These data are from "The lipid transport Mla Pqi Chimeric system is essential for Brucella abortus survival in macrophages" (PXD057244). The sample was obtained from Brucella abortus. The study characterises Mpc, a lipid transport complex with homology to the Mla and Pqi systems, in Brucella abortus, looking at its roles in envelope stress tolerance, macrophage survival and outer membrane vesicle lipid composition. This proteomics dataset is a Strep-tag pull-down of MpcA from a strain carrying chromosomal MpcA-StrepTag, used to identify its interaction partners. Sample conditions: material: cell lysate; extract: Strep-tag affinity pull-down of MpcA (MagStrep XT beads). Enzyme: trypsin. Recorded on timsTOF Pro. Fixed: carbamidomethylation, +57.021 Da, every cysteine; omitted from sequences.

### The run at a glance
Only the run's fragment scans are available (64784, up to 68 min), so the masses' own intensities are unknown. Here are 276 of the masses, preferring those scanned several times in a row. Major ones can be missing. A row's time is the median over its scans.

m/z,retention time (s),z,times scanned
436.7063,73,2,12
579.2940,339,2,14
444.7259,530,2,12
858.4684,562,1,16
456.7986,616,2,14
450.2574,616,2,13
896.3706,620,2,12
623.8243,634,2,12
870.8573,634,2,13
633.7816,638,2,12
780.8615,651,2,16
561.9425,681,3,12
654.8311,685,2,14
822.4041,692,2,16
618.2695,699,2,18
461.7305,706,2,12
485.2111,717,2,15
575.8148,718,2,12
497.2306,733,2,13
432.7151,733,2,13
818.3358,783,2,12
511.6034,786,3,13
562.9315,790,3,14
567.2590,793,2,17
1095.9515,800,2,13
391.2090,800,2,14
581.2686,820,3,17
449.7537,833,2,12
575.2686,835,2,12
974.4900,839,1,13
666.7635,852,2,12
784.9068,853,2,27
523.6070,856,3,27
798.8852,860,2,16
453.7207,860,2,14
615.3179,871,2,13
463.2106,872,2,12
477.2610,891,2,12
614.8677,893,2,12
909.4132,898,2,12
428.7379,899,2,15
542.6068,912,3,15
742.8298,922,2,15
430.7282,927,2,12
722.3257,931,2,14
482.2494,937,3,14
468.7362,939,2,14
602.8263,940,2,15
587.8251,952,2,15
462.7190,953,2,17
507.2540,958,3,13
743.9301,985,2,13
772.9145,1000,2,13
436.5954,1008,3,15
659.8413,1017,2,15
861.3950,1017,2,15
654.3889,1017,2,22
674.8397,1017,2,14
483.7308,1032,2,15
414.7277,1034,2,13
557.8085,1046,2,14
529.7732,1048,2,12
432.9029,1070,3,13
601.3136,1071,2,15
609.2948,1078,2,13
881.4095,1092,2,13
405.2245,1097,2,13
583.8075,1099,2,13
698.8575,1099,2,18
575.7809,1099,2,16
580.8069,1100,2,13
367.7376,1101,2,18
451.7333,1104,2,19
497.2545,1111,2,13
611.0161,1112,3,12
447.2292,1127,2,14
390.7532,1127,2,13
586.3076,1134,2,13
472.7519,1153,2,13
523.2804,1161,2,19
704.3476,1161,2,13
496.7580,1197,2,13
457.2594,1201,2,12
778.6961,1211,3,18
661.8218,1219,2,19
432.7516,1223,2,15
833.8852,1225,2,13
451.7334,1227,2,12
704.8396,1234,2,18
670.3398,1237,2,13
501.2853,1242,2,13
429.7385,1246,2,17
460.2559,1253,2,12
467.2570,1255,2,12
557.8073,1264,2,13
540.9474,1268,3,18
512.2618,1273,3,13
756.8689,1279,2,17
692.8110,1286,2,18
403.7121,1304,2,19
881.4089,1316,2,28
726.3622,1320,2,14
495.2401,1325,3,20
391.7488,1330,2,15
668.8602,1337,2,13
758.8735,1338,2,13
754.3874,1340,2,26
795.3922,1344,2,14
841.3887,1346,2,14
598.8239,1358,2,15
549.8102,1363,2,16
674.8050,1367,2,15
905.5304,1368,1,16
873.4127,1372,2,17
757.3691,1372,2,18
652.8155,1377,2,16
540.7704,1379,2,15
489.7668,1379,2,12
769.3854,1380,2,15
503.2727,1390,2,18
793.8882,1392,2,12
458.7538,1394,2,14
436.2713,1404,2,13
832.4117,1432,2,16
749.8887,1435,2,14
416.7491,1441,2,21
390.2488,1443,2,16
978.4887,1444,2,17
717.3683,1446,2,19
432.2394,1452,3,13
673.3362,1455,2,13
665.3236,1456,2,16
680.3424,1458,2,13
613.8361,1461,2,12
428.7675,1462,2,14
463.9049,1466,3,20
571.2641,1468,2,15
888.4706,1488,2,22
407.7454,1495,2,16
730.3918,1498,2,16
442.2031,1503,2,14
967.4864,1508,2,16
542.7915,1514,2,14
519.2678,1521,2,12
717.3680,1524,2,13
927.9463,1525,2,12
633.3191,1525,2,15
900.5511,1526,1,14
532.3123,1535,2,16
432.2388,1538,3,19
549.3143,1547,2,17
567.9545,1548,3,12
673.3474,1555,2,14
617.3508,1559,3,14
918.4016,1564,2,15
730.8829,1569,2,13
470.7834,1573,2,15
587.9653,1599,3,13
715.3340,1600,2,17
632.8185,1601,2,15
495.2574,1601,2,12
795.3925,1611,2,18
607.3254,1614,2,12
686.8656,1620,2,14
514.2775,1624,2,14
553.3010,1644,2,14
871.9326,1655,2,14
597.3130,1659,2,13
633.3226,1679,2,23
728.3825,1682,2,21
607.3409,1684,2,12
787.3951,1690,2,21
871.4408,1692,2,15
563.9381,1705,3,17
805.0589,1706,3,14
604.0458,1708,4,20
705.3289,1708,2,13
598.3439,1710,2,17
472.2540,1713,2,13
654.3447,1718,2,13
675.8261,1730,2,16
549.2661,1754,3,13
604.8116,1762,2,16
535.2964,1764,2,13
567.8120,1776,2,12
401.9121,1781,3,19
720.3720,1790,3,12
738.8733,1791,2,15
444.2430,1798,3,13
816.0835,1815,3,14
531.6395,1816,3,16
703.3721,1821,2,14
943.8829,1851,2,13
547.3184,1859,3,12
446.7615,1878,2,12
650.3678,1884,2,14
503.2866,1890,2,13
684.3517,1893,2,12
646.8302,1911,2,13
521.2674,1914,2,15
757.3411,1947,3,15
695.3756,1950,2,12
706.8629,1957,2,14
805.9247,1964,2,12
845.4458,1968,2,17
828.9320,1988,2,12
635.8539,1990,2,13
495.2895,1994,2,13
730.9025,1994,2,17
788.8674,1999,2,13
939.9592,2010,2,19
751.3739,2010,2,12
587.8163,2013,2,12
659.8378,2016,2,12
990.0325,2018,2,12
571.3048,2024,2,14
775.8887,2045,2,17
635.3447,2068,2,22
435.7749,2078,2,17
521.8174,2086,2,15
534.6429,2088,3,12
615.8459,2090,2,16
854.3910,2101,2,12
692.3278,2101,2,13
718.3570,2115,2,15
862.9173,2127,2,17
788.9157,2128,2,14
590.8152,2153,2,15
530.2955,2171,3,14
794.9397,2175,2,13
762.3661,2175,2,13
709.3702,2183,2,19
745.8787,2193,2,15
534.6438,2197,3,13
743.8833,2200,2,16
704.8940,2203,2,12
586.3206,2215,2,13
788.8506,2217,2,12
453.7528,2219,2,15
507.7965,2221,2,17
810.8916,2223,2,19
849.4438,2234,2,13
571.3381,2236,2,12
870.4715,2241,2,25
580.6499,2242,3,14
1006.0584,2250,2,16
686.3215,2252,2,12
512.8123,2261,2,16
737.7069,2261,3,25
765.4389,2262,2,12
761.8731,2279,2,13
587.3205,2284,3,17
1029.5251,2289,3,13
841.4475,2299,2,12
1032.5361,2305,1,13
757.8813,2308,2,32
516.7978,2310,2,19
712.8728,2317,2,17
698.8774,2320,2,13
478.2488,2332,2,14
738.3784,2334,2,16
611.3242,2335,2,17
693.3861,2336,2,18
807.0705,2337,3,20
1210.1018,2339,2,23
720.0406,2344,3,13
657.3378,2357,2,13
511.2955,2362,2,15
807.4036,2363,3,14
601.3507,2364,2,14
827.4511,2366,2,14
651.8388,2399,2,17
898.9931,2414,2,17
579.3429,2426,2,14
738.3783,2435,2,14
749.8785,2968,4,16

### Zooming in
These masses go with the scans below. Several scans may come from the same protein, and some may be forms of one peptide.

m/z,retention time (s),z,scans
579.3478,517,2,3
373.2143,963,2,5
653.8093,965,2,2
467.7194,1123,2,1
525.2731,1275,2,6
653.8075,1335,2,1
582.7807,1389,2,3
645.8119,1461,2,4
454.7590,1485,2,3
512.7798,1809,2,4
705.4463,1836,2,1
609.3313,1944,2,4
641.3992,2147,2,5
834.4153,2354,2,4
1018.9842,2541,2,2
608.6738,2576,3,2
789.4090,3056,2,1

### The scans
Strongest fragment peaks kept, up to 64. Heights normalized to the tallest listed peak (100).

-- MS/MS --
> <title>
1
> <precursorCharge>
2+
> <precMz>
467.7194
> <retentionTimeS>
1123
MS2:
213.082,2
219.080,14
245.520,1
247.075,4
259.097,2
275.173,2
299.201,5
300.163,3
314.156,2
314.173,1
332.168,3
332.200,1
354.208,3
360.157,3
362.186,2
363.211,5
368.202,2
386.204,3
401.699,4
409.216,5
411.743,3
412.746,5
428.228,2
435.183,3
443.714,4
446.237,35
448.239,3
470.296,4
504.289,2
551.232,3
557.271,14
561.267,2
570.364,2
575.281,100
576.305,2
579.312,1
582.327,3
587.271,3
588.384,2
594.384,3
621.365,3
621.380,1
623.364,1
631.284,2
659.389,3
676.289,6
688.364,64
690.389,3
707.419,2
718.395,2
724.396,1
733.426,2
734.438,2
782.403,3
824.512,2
What each peak is: 446.237 = y4, 575.281 = y5 +E, 688.364 = y6 +I, 247.075 = b2 +DM, 360.157 = b3 +I, 428.228 = y4-H2O, 557.271 = y5-H2O, 219.080 = a2, 332.168 = a3
Likeliest peptide: DMIEEAAR (high, 90%)

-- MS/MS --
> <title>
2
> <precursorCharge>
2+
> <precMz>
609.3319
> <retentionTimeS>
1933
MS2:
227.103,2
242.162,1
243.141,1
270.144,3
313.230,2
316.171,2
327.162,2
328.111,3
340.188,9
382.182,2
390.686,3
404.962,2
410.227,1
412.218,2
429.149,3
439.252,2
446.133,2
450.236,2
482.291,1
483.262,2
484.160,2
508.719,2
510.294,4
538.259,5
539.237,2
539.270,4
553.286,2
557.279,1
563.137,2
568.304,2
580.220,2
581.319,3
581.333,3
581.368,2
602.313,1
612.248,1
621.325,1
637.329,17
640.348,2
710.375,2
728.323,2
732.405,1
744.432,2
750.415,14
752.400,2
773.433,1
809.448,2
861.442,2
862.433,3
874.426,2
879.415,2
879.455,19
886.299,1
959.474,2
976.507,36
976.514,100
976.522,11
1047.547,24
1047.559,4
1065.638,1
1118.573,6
What each peak is: 538.259 = y4, 637.329 = y5 +V, 750.415 = y6 +L, 879.455 = y7 +E, 976.507 = y8 +P, 1047.547 = y9 +A, 1118.573 = y10 +A, 581.333 = b6, 809.448 = b8 +VE, 732.405 = y6-H2O, 861.442 = y7-H2O, 862.433 = y7-NH3, 959.474 = y8-NH3, 450.236 = b5-H2O, 340.188 = PEL internal, 439.252 = PELV internal
Likeliest peptide: VAAPELVEAYR (very high, 99%)

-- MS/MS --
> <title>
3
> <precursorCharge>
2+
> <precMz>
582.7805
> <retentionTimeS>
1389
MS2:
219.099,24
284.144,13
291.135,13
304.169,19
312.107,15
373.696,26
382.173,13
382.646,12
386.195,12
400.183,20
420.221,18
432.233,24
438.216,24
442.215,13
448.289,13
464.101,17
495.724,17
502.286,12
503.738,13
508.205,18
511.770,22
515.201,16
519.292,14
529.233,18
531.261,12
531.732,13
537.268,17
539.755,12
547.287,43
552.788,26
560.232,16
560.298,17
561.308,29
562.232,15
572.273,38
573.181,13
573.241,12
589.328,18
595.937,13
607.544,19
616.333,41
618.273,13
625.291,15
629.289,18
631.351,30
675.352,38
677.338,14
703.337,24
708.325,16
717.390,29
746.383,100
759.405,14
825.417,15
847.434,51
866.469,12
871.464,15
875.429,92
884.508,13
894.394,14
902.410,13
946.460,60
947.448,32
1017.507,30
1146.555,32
What each peak is: 219.099 = y2 +AE, 618.273 = y7, 547.287 = b5, 675.352 = b7 +GA, 746.383 = b8 +A, 373.696 = b8 2+, 875.429 = b9 +E, 438.216 = b9 2+, 946.460 = b10 +A, 1017.507 = b11 +A, 519.292 = a5, 847.434 = a9, 304.169 = GFV internal
Likeliest peptide: DKGFVGAAEAAE (very high, 99%)

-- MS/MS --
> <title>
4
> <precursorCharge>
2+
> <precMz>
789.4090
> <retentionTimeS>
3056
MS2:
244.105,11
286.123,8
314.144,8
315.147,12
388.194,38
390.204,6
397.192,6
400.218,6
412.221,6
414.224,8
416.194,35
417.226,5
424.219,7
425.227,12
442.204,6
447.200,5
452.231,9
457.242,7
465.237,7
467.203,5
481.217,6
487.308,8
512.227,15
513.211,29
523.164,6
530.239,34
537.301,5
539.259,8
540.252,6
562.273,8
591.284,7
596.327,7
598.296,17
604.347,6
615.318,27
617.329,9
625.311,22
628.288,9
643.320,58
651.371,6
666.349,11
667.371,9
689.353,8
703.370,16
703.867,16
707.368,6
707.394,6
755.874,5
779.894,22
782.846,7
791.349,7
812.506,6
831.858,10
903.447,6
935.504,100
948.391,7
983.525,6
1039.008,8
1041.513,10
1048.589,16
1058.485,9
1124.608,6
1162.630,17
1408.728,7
What each peak is: no assignments
Likeliest peptide: no reliable match

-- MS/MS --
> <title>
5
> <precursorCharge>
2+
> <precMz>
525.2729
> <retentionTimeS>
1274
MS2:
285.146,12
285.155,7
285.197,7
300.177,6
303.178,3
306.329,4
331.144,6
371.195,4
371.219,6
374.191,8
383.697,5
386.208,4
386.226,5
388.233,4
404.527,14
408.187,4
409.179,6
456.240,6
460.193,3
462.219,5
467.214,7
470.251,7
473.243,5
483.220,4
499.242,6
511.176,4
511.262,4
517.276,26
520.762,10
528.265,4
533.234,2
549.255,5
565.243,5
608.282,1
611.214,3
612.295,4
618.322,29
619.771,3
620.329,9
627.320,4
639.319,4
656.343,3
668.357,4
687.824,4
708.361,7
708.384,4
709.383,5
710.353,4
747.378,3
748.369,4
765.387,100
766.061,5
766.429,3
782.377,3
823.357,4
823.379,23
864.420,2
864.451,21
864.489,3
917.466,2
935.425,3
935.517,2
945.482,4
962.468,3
What each peak is: 388.233 = y3 +NVR, 517.276 = y4 +E, 618.322 = y5 +T, 765.387 = y6 +F, 864.451 = y7 +V, 285.155 = b3 +NAV, 747.378 = y6-H2O, 748.369 = y6-NH3, 374.191 = y6-H2O 2+, 917.466 = y8-H2O
Likeliest peptide: NAVFTENVR (very high, 99%)

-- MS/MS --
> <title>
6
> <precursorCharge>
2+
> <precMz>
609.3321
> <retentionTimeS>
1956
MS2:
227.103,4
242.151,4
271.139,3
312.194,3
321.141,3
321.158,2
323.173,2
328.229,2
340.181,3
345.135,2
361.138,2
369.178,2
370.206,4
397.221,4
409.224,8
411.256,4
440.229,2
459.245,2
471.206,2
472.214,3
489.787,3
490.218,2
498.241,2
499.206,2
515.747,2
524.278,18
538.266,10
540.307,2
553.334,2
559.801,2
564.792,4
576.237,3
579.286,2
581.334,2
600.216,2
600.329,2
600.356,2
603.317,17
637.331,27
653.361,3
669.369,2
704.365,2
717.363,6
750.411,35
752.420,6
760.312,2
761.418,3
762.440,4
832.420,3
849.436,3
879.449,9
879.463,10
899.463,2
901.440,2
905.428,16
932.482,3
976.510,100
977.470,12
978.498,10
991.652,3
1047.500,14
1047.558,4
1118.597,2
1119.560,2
Same precursor as scan 2 and at about the same time. The peaks in common include scan 2's b6, y4, y5, y6, y7, y8, y9 and y10.
What each peak is: 409.224 = y3 +AYR, 538.266 = y4 +E, 637.331 = y5 +V, 750.411 = y6 +L, 879.463 = y7 +E, 440.229 = y7 2+, 976.510 = y8 +P, 1047.558 = y9 +A, 524.278 = y9 2+, 1118.597 = y10 +A, 559.801 = y10 2+, 242.151 = b3 +VAA, 581.334 = b6 +PEL, 321.158 = y2-NH3, 553.334 = a6, 600.329 = prec-H2O 2+, 227.103 = PE internal, 369.178 = AAPE internal
Likeliest peptide: VAAPELVEAYR (very high, 99%)
Likely interfering peptide: AVAAGMNPMDLK/2 at m/z 609.30, with 603.317 = y5, 717.363 = y6, 905.428 = y8, 1047.500 = y10

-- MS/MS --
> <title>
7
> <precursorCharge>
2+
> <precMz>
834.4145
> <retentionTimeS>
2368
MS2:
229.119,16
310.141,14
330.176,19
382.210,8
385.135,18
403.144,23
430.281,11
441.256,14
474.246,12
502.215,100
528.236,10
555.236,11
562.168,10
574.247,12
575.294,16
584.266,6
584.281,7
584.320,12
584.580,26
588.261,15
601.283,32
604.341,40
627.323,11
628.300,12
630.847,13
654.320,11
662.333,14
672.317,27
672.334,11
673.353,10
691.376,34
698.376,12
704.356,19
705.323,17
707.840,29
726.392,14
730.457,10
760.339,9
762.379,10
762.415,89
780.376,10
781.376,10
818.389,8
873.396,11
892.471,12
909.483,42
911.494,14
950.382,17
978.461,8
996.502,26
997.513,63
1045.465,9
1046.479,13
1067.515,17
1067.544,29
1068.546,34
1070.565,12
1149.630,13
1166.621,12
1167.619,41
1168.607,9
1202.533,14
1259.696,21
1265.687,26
What each peak is: 430.281 = y4, 604.341 = y6 +SS, 691.376 = y7 +S, 762.415 = y8 +A, 909.483 = y9 +F, 996.502 = y10 +S, 1067.544 = y11 +A, 1166.621 = y12 +V, 1265.687 = y13 +V, 403.144 = b4, 502.215 = b5 +V, 601.283 = b6 +V, 672.317 = b7 +A, 673.353 = y7-H2O, 575.294 = y12-NH3 2+, 385.135 = b4-H2O, 654.320 = b7-H2O, 1046.479 = b11-H2O, 229.119 = EV internal, 1068.546 = y11 isotope
Likeliest peptide: DGTEVVASFASSSALAR (very high, 99%)

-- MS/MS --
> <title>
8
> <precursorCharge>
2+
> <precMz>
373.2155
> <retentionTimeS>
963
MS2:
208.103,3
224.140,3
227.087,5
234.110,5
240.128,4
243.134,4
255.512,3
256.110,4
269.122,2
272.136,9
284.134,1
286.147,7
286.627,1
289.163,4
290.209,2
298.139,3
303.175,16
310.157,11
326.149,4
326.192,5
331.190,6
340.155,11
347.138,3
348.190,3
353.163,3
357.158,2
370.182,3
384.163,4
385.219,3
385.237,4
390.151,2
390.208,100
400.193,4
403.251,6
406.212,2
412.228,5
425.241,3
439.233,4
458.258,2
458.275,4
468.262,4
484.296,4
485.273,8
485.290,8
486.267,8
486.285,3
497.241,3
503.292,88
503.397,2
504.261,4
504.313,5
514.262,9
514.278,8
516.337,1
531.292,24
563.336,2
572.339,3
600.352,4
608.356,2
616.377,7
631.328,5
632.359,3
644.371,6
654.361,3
What each peak is: 303.175 = y3 +AGR, 390.208 = y4 +S, 503.292 = y5 +L, 616.377 = y6 +L, 243.134 = b2 +EL, 514.278 = b5 +LSA, 286.147 = y3-NH3, 485.290 = y5-H2O, 486.267 = y5-NH3, 425.241 = b4-H2O
Likeliest peptide: ELLSAGR (very high, 99%)

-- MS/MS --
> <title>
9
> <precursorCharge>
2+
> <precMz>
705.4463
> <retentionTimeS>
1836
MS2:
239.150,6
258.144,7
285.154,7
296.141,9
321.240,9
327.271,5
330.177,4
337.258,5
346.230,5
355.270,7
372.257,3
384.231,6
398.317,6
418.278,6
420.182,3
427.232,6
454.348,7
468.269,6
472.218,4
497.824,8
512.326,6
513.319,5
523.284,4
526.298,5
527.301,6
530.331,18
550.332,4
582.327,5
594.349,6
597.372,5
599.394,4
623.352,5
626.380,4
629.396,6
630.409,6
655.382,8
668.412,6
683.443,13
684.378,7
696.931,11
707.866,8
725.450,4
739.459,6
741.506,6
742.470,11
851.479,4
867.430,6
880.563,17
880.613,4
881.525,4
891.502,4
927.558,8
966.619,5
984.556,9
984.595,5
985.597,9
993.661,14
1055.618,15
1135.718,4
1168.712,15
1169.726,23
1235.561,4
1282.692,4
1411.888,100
What each peak is: 530.331 = y5, 629.396 = y6 +V, 742.470 = y7 +L, 927.558 = y9 +NA, 984.595 = y10 +G, 1055.618 = y11 +A, 1168.712 = y12 +I, 355.270 = b3 +KII, 597.372 = b6 +AGN, 668.412 = b7 +A, 880.563 = b9 +LV, 993.661 = b10 +I, 1135.718 = b12 +AA, 258.144 = y2-NH3, 725.450 = y7-NH3, 337.258 = b3-H2O, 327.271 = a3, 696.931 = prec-NH3 2+
Likeliest peptide: KIIAGNALVIAAQK (very high, 99%)

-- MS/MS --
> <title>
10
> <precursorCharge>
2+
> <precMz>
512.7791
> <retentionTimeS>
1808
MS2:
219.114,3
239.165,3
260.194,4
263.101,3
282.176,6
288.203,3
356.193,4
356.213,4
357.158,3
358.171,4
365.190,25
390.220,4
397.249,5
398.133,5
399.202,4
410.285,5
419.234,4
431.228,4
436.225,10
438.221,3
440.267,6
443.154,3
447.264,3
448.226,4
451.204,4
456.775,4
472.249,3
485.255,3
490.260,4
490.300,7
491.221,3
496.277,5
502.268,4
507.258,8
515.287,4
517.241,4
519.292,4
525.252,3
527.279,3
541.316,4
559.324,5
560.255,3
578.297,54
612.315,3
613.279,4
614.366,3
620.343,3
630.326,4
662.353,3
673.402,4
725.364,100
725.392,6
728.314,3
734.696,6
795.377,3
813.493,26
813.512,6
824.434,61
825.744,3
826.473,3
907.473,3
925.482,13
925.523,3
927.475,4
What each peak is: 365.190 = y3 +SMK, 436.225 = y4 +A, 507.258 = y5 +A, 578.297 = y6 +A, 725.364 = y7 +F, 824.434 = y8 +V, 925.482 = y9 +T, 447.264 = b4, 907.473 = y9-H2O, 282.176 = b3-H2O, 219.114 = FA internal
Likeliest peptide: VTVFAAASMK (very high, 99%)

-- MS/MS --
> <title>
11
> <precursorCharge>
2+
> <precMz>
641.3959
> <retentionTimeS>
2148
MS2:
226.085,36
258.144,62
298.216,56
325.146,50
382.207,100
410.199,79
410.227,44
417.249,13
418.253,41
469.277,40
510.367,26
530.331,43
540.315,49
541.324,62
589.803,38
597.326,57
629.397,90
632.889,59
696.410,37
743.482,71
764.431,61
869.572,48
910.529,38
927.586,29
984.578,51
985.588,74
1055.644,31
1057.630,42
Compared with scan 9, this peptide measures about 128.10 Da lighter. Recurring here: scan 9's y5, y6 and y10. Moved by the same mass: scan 9's b6 to 469.277 (b5 here), b7 to 540.315 (b6 here).
What each peak is: 417.249 = y4, 530.331 = y5 +I, 629.397 = y6 +V, 984.578 = y10, 298.216 = b3 +IIA, 469.277 = b5 +GN, 540.315 = b6 +A, 258.144 = y2-NH3, 910.529 = y9-NH3, 632.889 = prec-NH3 2+
Likeliest peptide: IIAGNALVIAAQK (very high, 99%)

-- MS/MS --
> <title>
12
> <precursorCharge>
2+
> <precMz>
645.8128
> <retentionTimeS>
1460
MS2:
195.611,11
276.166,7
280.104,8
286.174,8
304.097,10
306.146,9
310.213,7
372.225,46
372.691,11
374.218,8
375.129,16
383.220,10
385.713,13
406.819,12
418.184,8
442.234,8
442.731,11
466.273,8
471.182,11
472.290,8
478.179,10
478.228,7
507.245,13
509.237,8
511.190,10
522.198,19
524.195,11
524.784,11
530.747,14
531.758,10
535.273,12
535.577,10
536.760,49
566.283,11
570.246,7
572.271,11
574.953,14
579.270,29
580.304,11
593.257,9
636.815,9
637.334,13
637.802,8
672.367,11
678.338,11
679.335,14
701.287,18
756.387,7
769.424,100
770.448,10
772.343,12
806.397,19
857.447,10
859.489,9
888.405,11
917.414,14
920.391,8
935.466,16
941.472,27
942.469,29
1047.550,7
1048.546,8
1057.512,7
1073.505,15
What each peak is: 372.225 = y4, 672.367 = y7 +SNV, 769.424 = y8 +P, 442.731 = y9 2+ +D, 941.472 = y10 +G, 536.760 = y11 2+ +M, 572.271 = y12 2+ +A, 522.198 = b5, 636.815 = prec-H2O 2+, 304.097 = MGD internal, 942.469 = y10 isotope
Likeliest peptide: FAMGDPSNVPAGK (very high, 99%)

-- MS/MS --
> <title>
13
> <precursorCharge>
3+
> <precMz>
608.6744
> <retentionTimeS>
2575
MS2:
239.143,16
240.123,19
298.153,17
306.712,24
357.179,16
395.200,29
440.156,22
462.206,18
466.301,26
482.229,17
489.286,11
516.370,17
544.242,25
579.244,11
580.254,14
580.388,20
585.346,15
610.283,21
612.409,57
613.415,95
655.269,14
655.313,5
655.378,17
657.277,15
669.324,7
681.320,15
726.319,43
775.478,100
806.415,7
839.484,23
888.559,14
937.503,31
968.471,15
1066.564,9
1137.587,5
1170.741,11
What each peak is: 612.409 = y6, 306.712 = y6 2+, 775.478 = y7 +Y, 888.559 = y8 +L, 726.319 = b7, 298.153 = b3-H2O, 466.301 = PAALL internal
Likeliest peptide: FPADSHAPILYPAALLK (high, 90%)

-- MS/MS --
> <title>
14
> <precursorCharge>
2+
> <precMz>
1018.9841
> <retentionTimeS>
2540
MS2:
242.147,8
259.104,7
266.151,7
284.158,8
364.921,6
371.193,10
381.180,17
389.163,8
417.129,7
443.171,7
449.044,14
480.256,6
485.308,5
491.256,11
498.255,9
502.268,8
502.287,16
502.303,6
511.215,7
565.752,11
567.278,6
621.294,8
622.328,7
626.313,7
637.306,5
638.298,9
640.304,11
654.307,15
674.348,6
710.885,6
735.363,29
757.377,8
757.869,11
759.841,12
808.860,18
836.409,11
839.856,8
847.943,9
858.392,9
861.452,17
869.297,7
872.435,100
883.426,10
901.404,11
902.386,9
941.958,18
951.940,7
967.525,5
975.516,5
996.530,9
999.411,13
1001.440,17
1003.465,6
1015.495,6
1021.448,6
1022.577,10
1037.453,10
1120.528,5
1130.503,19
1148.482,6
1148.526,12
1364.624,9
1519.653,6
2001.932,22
What each peak is: no assignments
Likeliest peptide: unidentified

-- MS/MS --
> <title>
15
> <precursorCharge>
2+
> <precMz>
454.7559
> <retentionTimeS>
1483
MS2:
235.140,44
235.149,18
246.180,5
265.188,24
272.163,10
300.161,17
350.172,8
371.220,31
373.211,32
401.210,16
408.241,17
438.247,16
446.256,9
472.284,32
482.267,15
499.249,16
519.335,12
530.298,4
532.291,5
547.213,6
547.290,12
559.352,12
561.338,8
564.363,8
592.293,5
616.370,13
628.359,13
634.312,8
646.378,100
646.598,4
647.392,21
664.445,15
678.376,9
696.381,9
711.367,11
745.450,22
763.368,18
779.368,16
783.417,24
What each peak is: 246.180 = y2 +VK, 446.256 = y4 +AE, 559.352 = y5 +L, 646.378 = y6 +S, 745.450 = y7 +V, 350.172 = b3 +YVS, 628.359 = y6-H2O, 235.140 = a2, 272.163 = SLA internal
Likeliest peptide: YVSLAEVK (very high, 99%)

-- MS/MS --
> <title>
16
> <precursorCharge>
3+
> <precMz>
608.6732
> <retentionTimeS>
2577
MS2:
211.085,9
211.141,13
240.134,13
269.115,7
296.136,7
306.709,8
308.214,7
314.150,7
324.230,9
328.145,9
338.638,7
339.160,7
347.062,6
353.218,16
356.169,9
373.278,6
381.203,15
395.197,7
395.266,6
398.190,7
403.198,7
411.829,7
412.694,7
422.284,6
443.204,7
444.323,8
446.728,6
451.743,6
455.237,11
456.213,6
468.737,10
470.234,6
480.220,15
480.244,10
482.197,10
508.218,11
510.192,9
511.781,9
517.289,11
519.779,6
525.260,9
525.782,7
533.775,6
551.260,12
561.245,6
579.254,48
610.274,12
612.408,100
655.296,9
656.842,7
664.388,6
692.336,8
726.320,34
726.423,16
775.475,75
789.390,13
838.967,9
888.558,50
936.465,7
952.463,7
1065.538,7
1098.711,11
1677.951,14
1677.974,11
Same precursor as scan 13 and at about the same time. Recurring here: that scan's b7, y6, y6 2+, y7 and y8.
What each peak is: 373.278 = y3 +LLK, 444.323 = y4 +A, 612.408 = y6 +PA, 306.709 = y6 2+, 775.475 = y7 +Y, 888.558 = y8 +L, 1098.711 = y10 +PI, 838.967 = y16 2+, 655.296 = b6, 328.145 = b6 2+, 726.320 = b7 +A, 936.465 = b9 +PI, 468.737 = b9 2+, 240.134 = PAA internal, 296.136 = SHA internal, 324.230 = PIL internal, 353.218 = PAAL internal, 395.266 = APIL internal, 403.198 = YPAA internal, 508.218 = PADSH internal, 579.254 = PADSHA internal
Likeliest peptide: FPADSHAPILYPAALLK (very high, 99%)

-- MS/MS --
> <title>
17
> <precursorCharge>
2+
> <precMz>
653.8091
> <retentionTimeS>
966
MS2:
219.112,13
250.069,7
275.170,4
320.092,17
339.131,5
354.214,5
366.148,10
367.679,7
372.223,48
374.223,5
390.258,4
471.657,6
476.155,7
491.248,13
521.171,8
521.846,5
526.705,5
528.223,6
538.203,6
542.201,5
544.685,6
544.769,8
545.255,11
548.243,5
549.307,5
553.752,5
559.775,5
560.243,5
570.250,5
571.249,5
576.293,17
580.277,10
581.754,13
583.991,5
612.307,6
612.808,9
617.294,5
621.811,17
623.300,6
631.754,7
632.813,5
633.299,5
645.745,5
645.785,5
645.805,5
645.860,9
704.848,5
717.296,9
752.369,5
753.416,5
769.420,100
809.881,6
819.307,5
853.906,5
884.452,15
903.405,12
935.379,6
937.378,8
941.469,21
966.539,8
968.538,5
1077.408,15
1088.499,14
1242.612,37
Compared with scan 12, this peptide measures about 15.99 Da heavier. Recurring here: scan 12's y4, y8 and y10. Moved by the same mass, divided by the ion's charge: that scan's b5 to 538.203, y12 2+ to 580.277.
What each peak is: 275.170 = y3 +AGK, 372.223 = y4 +P, 769.420 = y8, 884.452 = y9 +D, 941.469 = y10 +G, 1088.499 = y11 +M[Oxidation], 580.277 = y12 2+ +A, 219.112 = b2 +FA, 366.148 = b3 +M[Oxidation], 538.203 = b5 +GD, 935.379 = b9, 354.214 = y4-H2O, 571.249 = b6-CH4SO, 819.307 = b8-NH3, 621.811 = prec-CH4SO 2+, 320.092 = M[Oxidation]GD internal
Likeliest peptide: FAM[Oxidation]GDPSNVPAGK (very high, 99%)

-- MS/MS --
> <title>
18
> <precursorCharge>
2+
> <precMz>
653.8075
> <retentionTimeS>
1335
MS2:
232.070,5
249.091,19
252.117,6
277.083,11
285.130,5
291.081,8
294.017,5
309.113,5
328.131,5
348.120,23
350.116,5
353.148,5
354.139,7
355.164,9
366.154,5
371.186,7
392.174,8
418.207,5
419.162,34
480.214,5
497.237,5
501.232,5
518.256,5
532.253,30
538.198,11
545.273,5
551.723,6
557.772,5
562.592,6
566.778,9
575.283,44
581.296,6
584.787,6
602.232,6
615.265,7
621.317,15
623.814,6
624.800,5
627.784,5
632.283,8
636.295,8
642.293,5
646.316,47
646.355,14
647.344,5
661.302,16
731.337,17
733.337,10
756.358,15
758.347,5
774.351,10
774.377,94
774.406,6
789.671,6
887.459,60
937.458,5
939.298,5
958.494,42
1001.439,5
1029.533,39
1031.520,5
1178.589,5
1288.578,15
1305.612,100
What each peak is: 518.256 = y4, 575.283 = y5 +G, 646.316 = y6 +A, 774.377 = y7 +Q, 887.459 = y8 +L, 958.494 = y9 +A, 1029.533 = y10 +A, 277.083 = b2 +M[Oxidation]E, 348.120 = b3 +A, 419.162 = b4 +A, 532.253 = b5 +L, 731.337 = b7 +QA, 501.232 = y4-NH3, 756.358 = y7-H2O, 355.164 = b4-CH4SO, 642.293 = b6-H2O, 249.091 = a2, 1305.612 = prec
Likeliest peptide: M[Oxidation]EAALQAGDLDR with an M+1 precursor (high, 90%)

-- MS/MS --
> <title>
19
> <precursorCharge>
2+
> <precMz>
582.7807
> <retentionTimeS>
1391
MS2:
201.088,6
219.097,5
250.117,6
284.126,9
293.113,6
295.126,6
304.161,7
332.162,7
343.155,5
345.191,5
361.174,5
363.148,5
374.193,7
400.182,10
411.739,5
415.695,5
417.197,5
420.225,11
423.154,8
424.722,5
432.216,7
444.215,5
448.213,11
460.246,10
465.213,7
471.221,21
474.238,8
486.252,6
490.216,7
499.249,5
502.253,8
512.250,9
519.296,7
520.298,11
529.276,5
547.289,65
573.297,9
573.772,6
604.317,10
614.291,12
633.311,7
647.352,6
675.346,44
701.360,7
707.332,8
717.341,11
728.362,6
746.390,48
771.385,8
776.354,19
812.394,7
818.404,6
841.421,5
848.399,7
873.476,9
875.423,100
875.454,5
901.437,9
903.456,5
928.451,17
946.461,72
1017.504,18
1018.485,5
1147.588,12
The same precursor as scan 3 and at about the same time. Recurring here: that scan's b5, b7, b8, b9, b10, b11 and y2.
What each peak is: 219.097 = y2 +AE, 490.216 = y5 +AEA, 717.341 = y8 +VGA, 448.213 = b4, 547.289 = b5 +V, 604.317 = b6 +G, 675.346 = b7 +A, 746.390 = b8 +A, 875.423 = b9 +E, 946.461 = b10 +A, 1017.504 = b11 +A, 201.088 = y2-H2O, 284.126 = b3-NH3, 529.276 = b5-H2O, 728.362 = b8-H2O, 928.451 = b10-H2O, 420.225 = a4, 519.296 = a5, 647.352 = a7, 573.772 = prec-H2O 2+
Likeliest peptide: DKGFVGAAEAAE (very high, 99%)

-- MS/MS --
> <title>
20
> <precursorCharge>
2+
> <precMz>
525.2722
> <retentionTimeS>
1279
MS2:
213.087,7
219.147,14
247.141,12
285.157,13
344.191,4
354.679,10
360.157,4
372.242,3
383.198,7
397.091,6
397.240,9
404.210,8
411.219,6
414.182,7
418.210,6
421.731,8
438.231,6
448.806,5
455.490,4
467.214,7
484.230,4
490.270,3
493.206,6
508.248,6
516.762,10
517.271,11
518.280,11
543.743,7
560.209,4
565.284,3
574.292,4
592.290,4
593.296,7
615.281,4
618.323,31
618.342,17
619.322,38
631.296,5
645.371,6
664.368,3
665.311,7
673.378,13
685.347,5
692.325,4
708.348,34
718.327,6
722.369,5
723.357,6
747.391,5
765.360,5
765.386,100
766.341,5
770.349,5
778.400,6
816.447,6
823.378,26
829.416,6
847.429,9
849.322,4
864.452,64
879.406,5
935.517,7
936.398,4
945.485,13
The same precursor as scan 5 and at about the same time. Shared peaks include scan 5's b3, y4, y5, y6 and y7.
What each peak is: 517.271 = y4, 618.323 = y5 +T, 765.386 = y6 +F, 383.198 = y6 2+, 864.452 = y7 +V, 285.157 = b3 +NAV, 747.391 = y6-H2O, 847.429 = y7-NH3, 516.762 = prec-NH3 2+
Likeliest peptide: NAVFTENVR (very high, 99%)

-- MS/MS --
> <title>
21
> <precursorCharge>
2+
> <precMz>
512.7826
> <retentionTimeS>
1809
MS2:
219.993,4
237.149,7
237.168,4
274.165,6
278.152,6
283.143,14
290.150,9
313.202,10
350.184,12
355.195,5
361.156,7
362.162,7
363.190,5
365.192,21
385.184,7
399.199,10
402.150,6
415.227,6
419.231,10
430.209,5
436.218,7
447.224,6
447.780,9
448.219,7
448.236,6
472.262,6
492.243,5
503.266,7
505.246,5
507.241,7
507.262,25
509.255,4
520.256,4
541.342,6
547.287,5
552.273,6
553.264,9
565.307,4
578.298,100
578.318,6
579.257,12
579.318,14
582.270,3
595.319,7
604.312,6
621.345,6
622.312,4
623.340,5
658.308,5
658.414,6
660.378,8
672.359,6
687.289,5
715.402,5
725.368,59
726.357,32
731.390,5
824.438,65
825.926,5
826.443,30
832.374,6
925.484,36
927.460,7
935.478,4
Same precursor as scan 10 and at about the same time. Shared peaks include that scan's y3, y4, y5, y6, y7, y8 and y9.
What each peak is: 278.152 = y2 +MK, 365.192 = y3 +S, 436.218 = y4 +A, 507.262 = y5 +A, 578.298 = y6 +A, 725.368 = y7 +F, 363.190 = y7 2+, 824.438 = y8 +V, 925.484 = y9 +T, 660.378 = b7, 290.150 = FAA internal, 361.156 = AASM internal, 419.231 = TVFA internal
Likeliest peptide: VTVFAAASMK (high, 90%)

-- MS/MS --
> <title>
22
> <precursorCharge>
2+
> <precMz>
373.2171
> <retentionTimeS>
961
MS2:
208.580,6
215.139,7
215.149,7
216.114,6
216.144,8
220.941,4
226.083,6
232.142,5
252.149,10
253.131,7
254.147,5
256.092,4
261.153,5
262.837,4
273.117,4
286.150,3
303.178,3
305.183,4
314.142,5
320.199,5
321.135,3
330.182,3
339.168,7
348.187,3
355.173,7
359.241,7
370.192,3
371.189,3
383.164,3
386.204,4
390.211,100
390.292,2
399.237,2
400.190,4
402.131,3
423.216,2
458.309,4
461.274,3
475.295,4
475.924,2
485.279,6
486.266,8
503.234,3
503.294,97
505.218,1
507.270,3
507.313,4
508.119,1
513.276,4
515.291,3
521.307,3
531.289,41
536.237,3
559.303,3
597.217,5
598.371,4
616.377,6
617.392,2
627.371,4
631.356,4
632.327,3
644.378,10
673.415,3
Same precursor as scan 8 and at about the same time. Recurring here: that scan's y3, y4, y5 and y6.
What each peak is: 232.142 = y2 +GR, 303.178 = y3 +A, 390.211 = y4 +S, 503.294 = y5 +L, 252.149 = y5 2+, 616.377 = y6 +L, 286.150 = y3-NH3, 485.279 = y5-H2O, 486.266 = y5-NH3, 598.371 = y6-H2O, 215.139 = a2
Likeliest peptide: ELLSAGR (high, 90%)

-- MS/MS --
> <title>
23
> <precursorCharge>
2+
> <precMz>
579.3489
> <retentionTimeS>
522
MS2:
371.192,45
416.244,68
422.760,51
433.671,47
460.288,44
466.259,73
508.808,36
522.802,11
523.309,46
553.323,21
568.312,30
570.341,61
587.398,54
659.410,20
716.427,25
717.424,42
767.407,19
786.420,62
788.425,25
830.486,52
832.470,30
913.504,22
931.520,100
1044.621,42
What each peak is: no assignments
Likeliest peptide: no reliable match

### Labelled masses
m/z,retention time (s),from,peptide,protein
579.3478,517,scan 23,unknown,-
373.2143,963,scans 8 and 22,ELLSAGR,modA
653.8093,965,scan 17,FAM[Oxidation]GDPSNVPAGK,modA
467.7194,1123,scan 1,DMIEEAAR,modA
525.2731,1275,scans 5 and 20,NAVFTENVR,modA
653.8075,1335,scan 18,M[Oxidation]EAALQAGDLDR with an M+1 precursor,Phage-related protein (Q57B10)
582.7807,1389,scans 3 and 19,DKGFVGAAEAAE,modA
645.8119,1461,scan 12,FAMGDPSNVPAGK,modA
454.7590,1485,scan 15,YVSLAEVK,modA
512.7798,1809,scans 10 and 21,VTVFAAASMK,modA
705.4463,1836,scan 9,KIIAGNALVIAAQK,modA
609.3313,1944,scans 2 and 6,VAAPELVEAYR,modA
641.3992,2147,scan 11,IIAGNALVIAAQK,modA
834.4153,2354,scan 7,DGTEVVASFASSSALAR,modA
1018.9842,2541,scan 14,unknown,-
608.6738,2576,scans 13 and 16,FPADSHAPILYPAALLK,modA
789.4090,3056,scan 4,unknown,-

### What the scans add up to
- Scans 1, 2, 3, 5, 6, 7, 8, 9, 10, 11, 12, 13, 15, 16, 17, 19, 20, 21 and 22: 12 peptides of ModeA, molybdenum ABC transporter, periplasmic molybdenum-binding protein (modA, Q579Z5). These scans cover residues 26-43, 49-65, 99-112, 121-140, 158-166, 171-178, 188-215 and 240-251 of its 251 residues.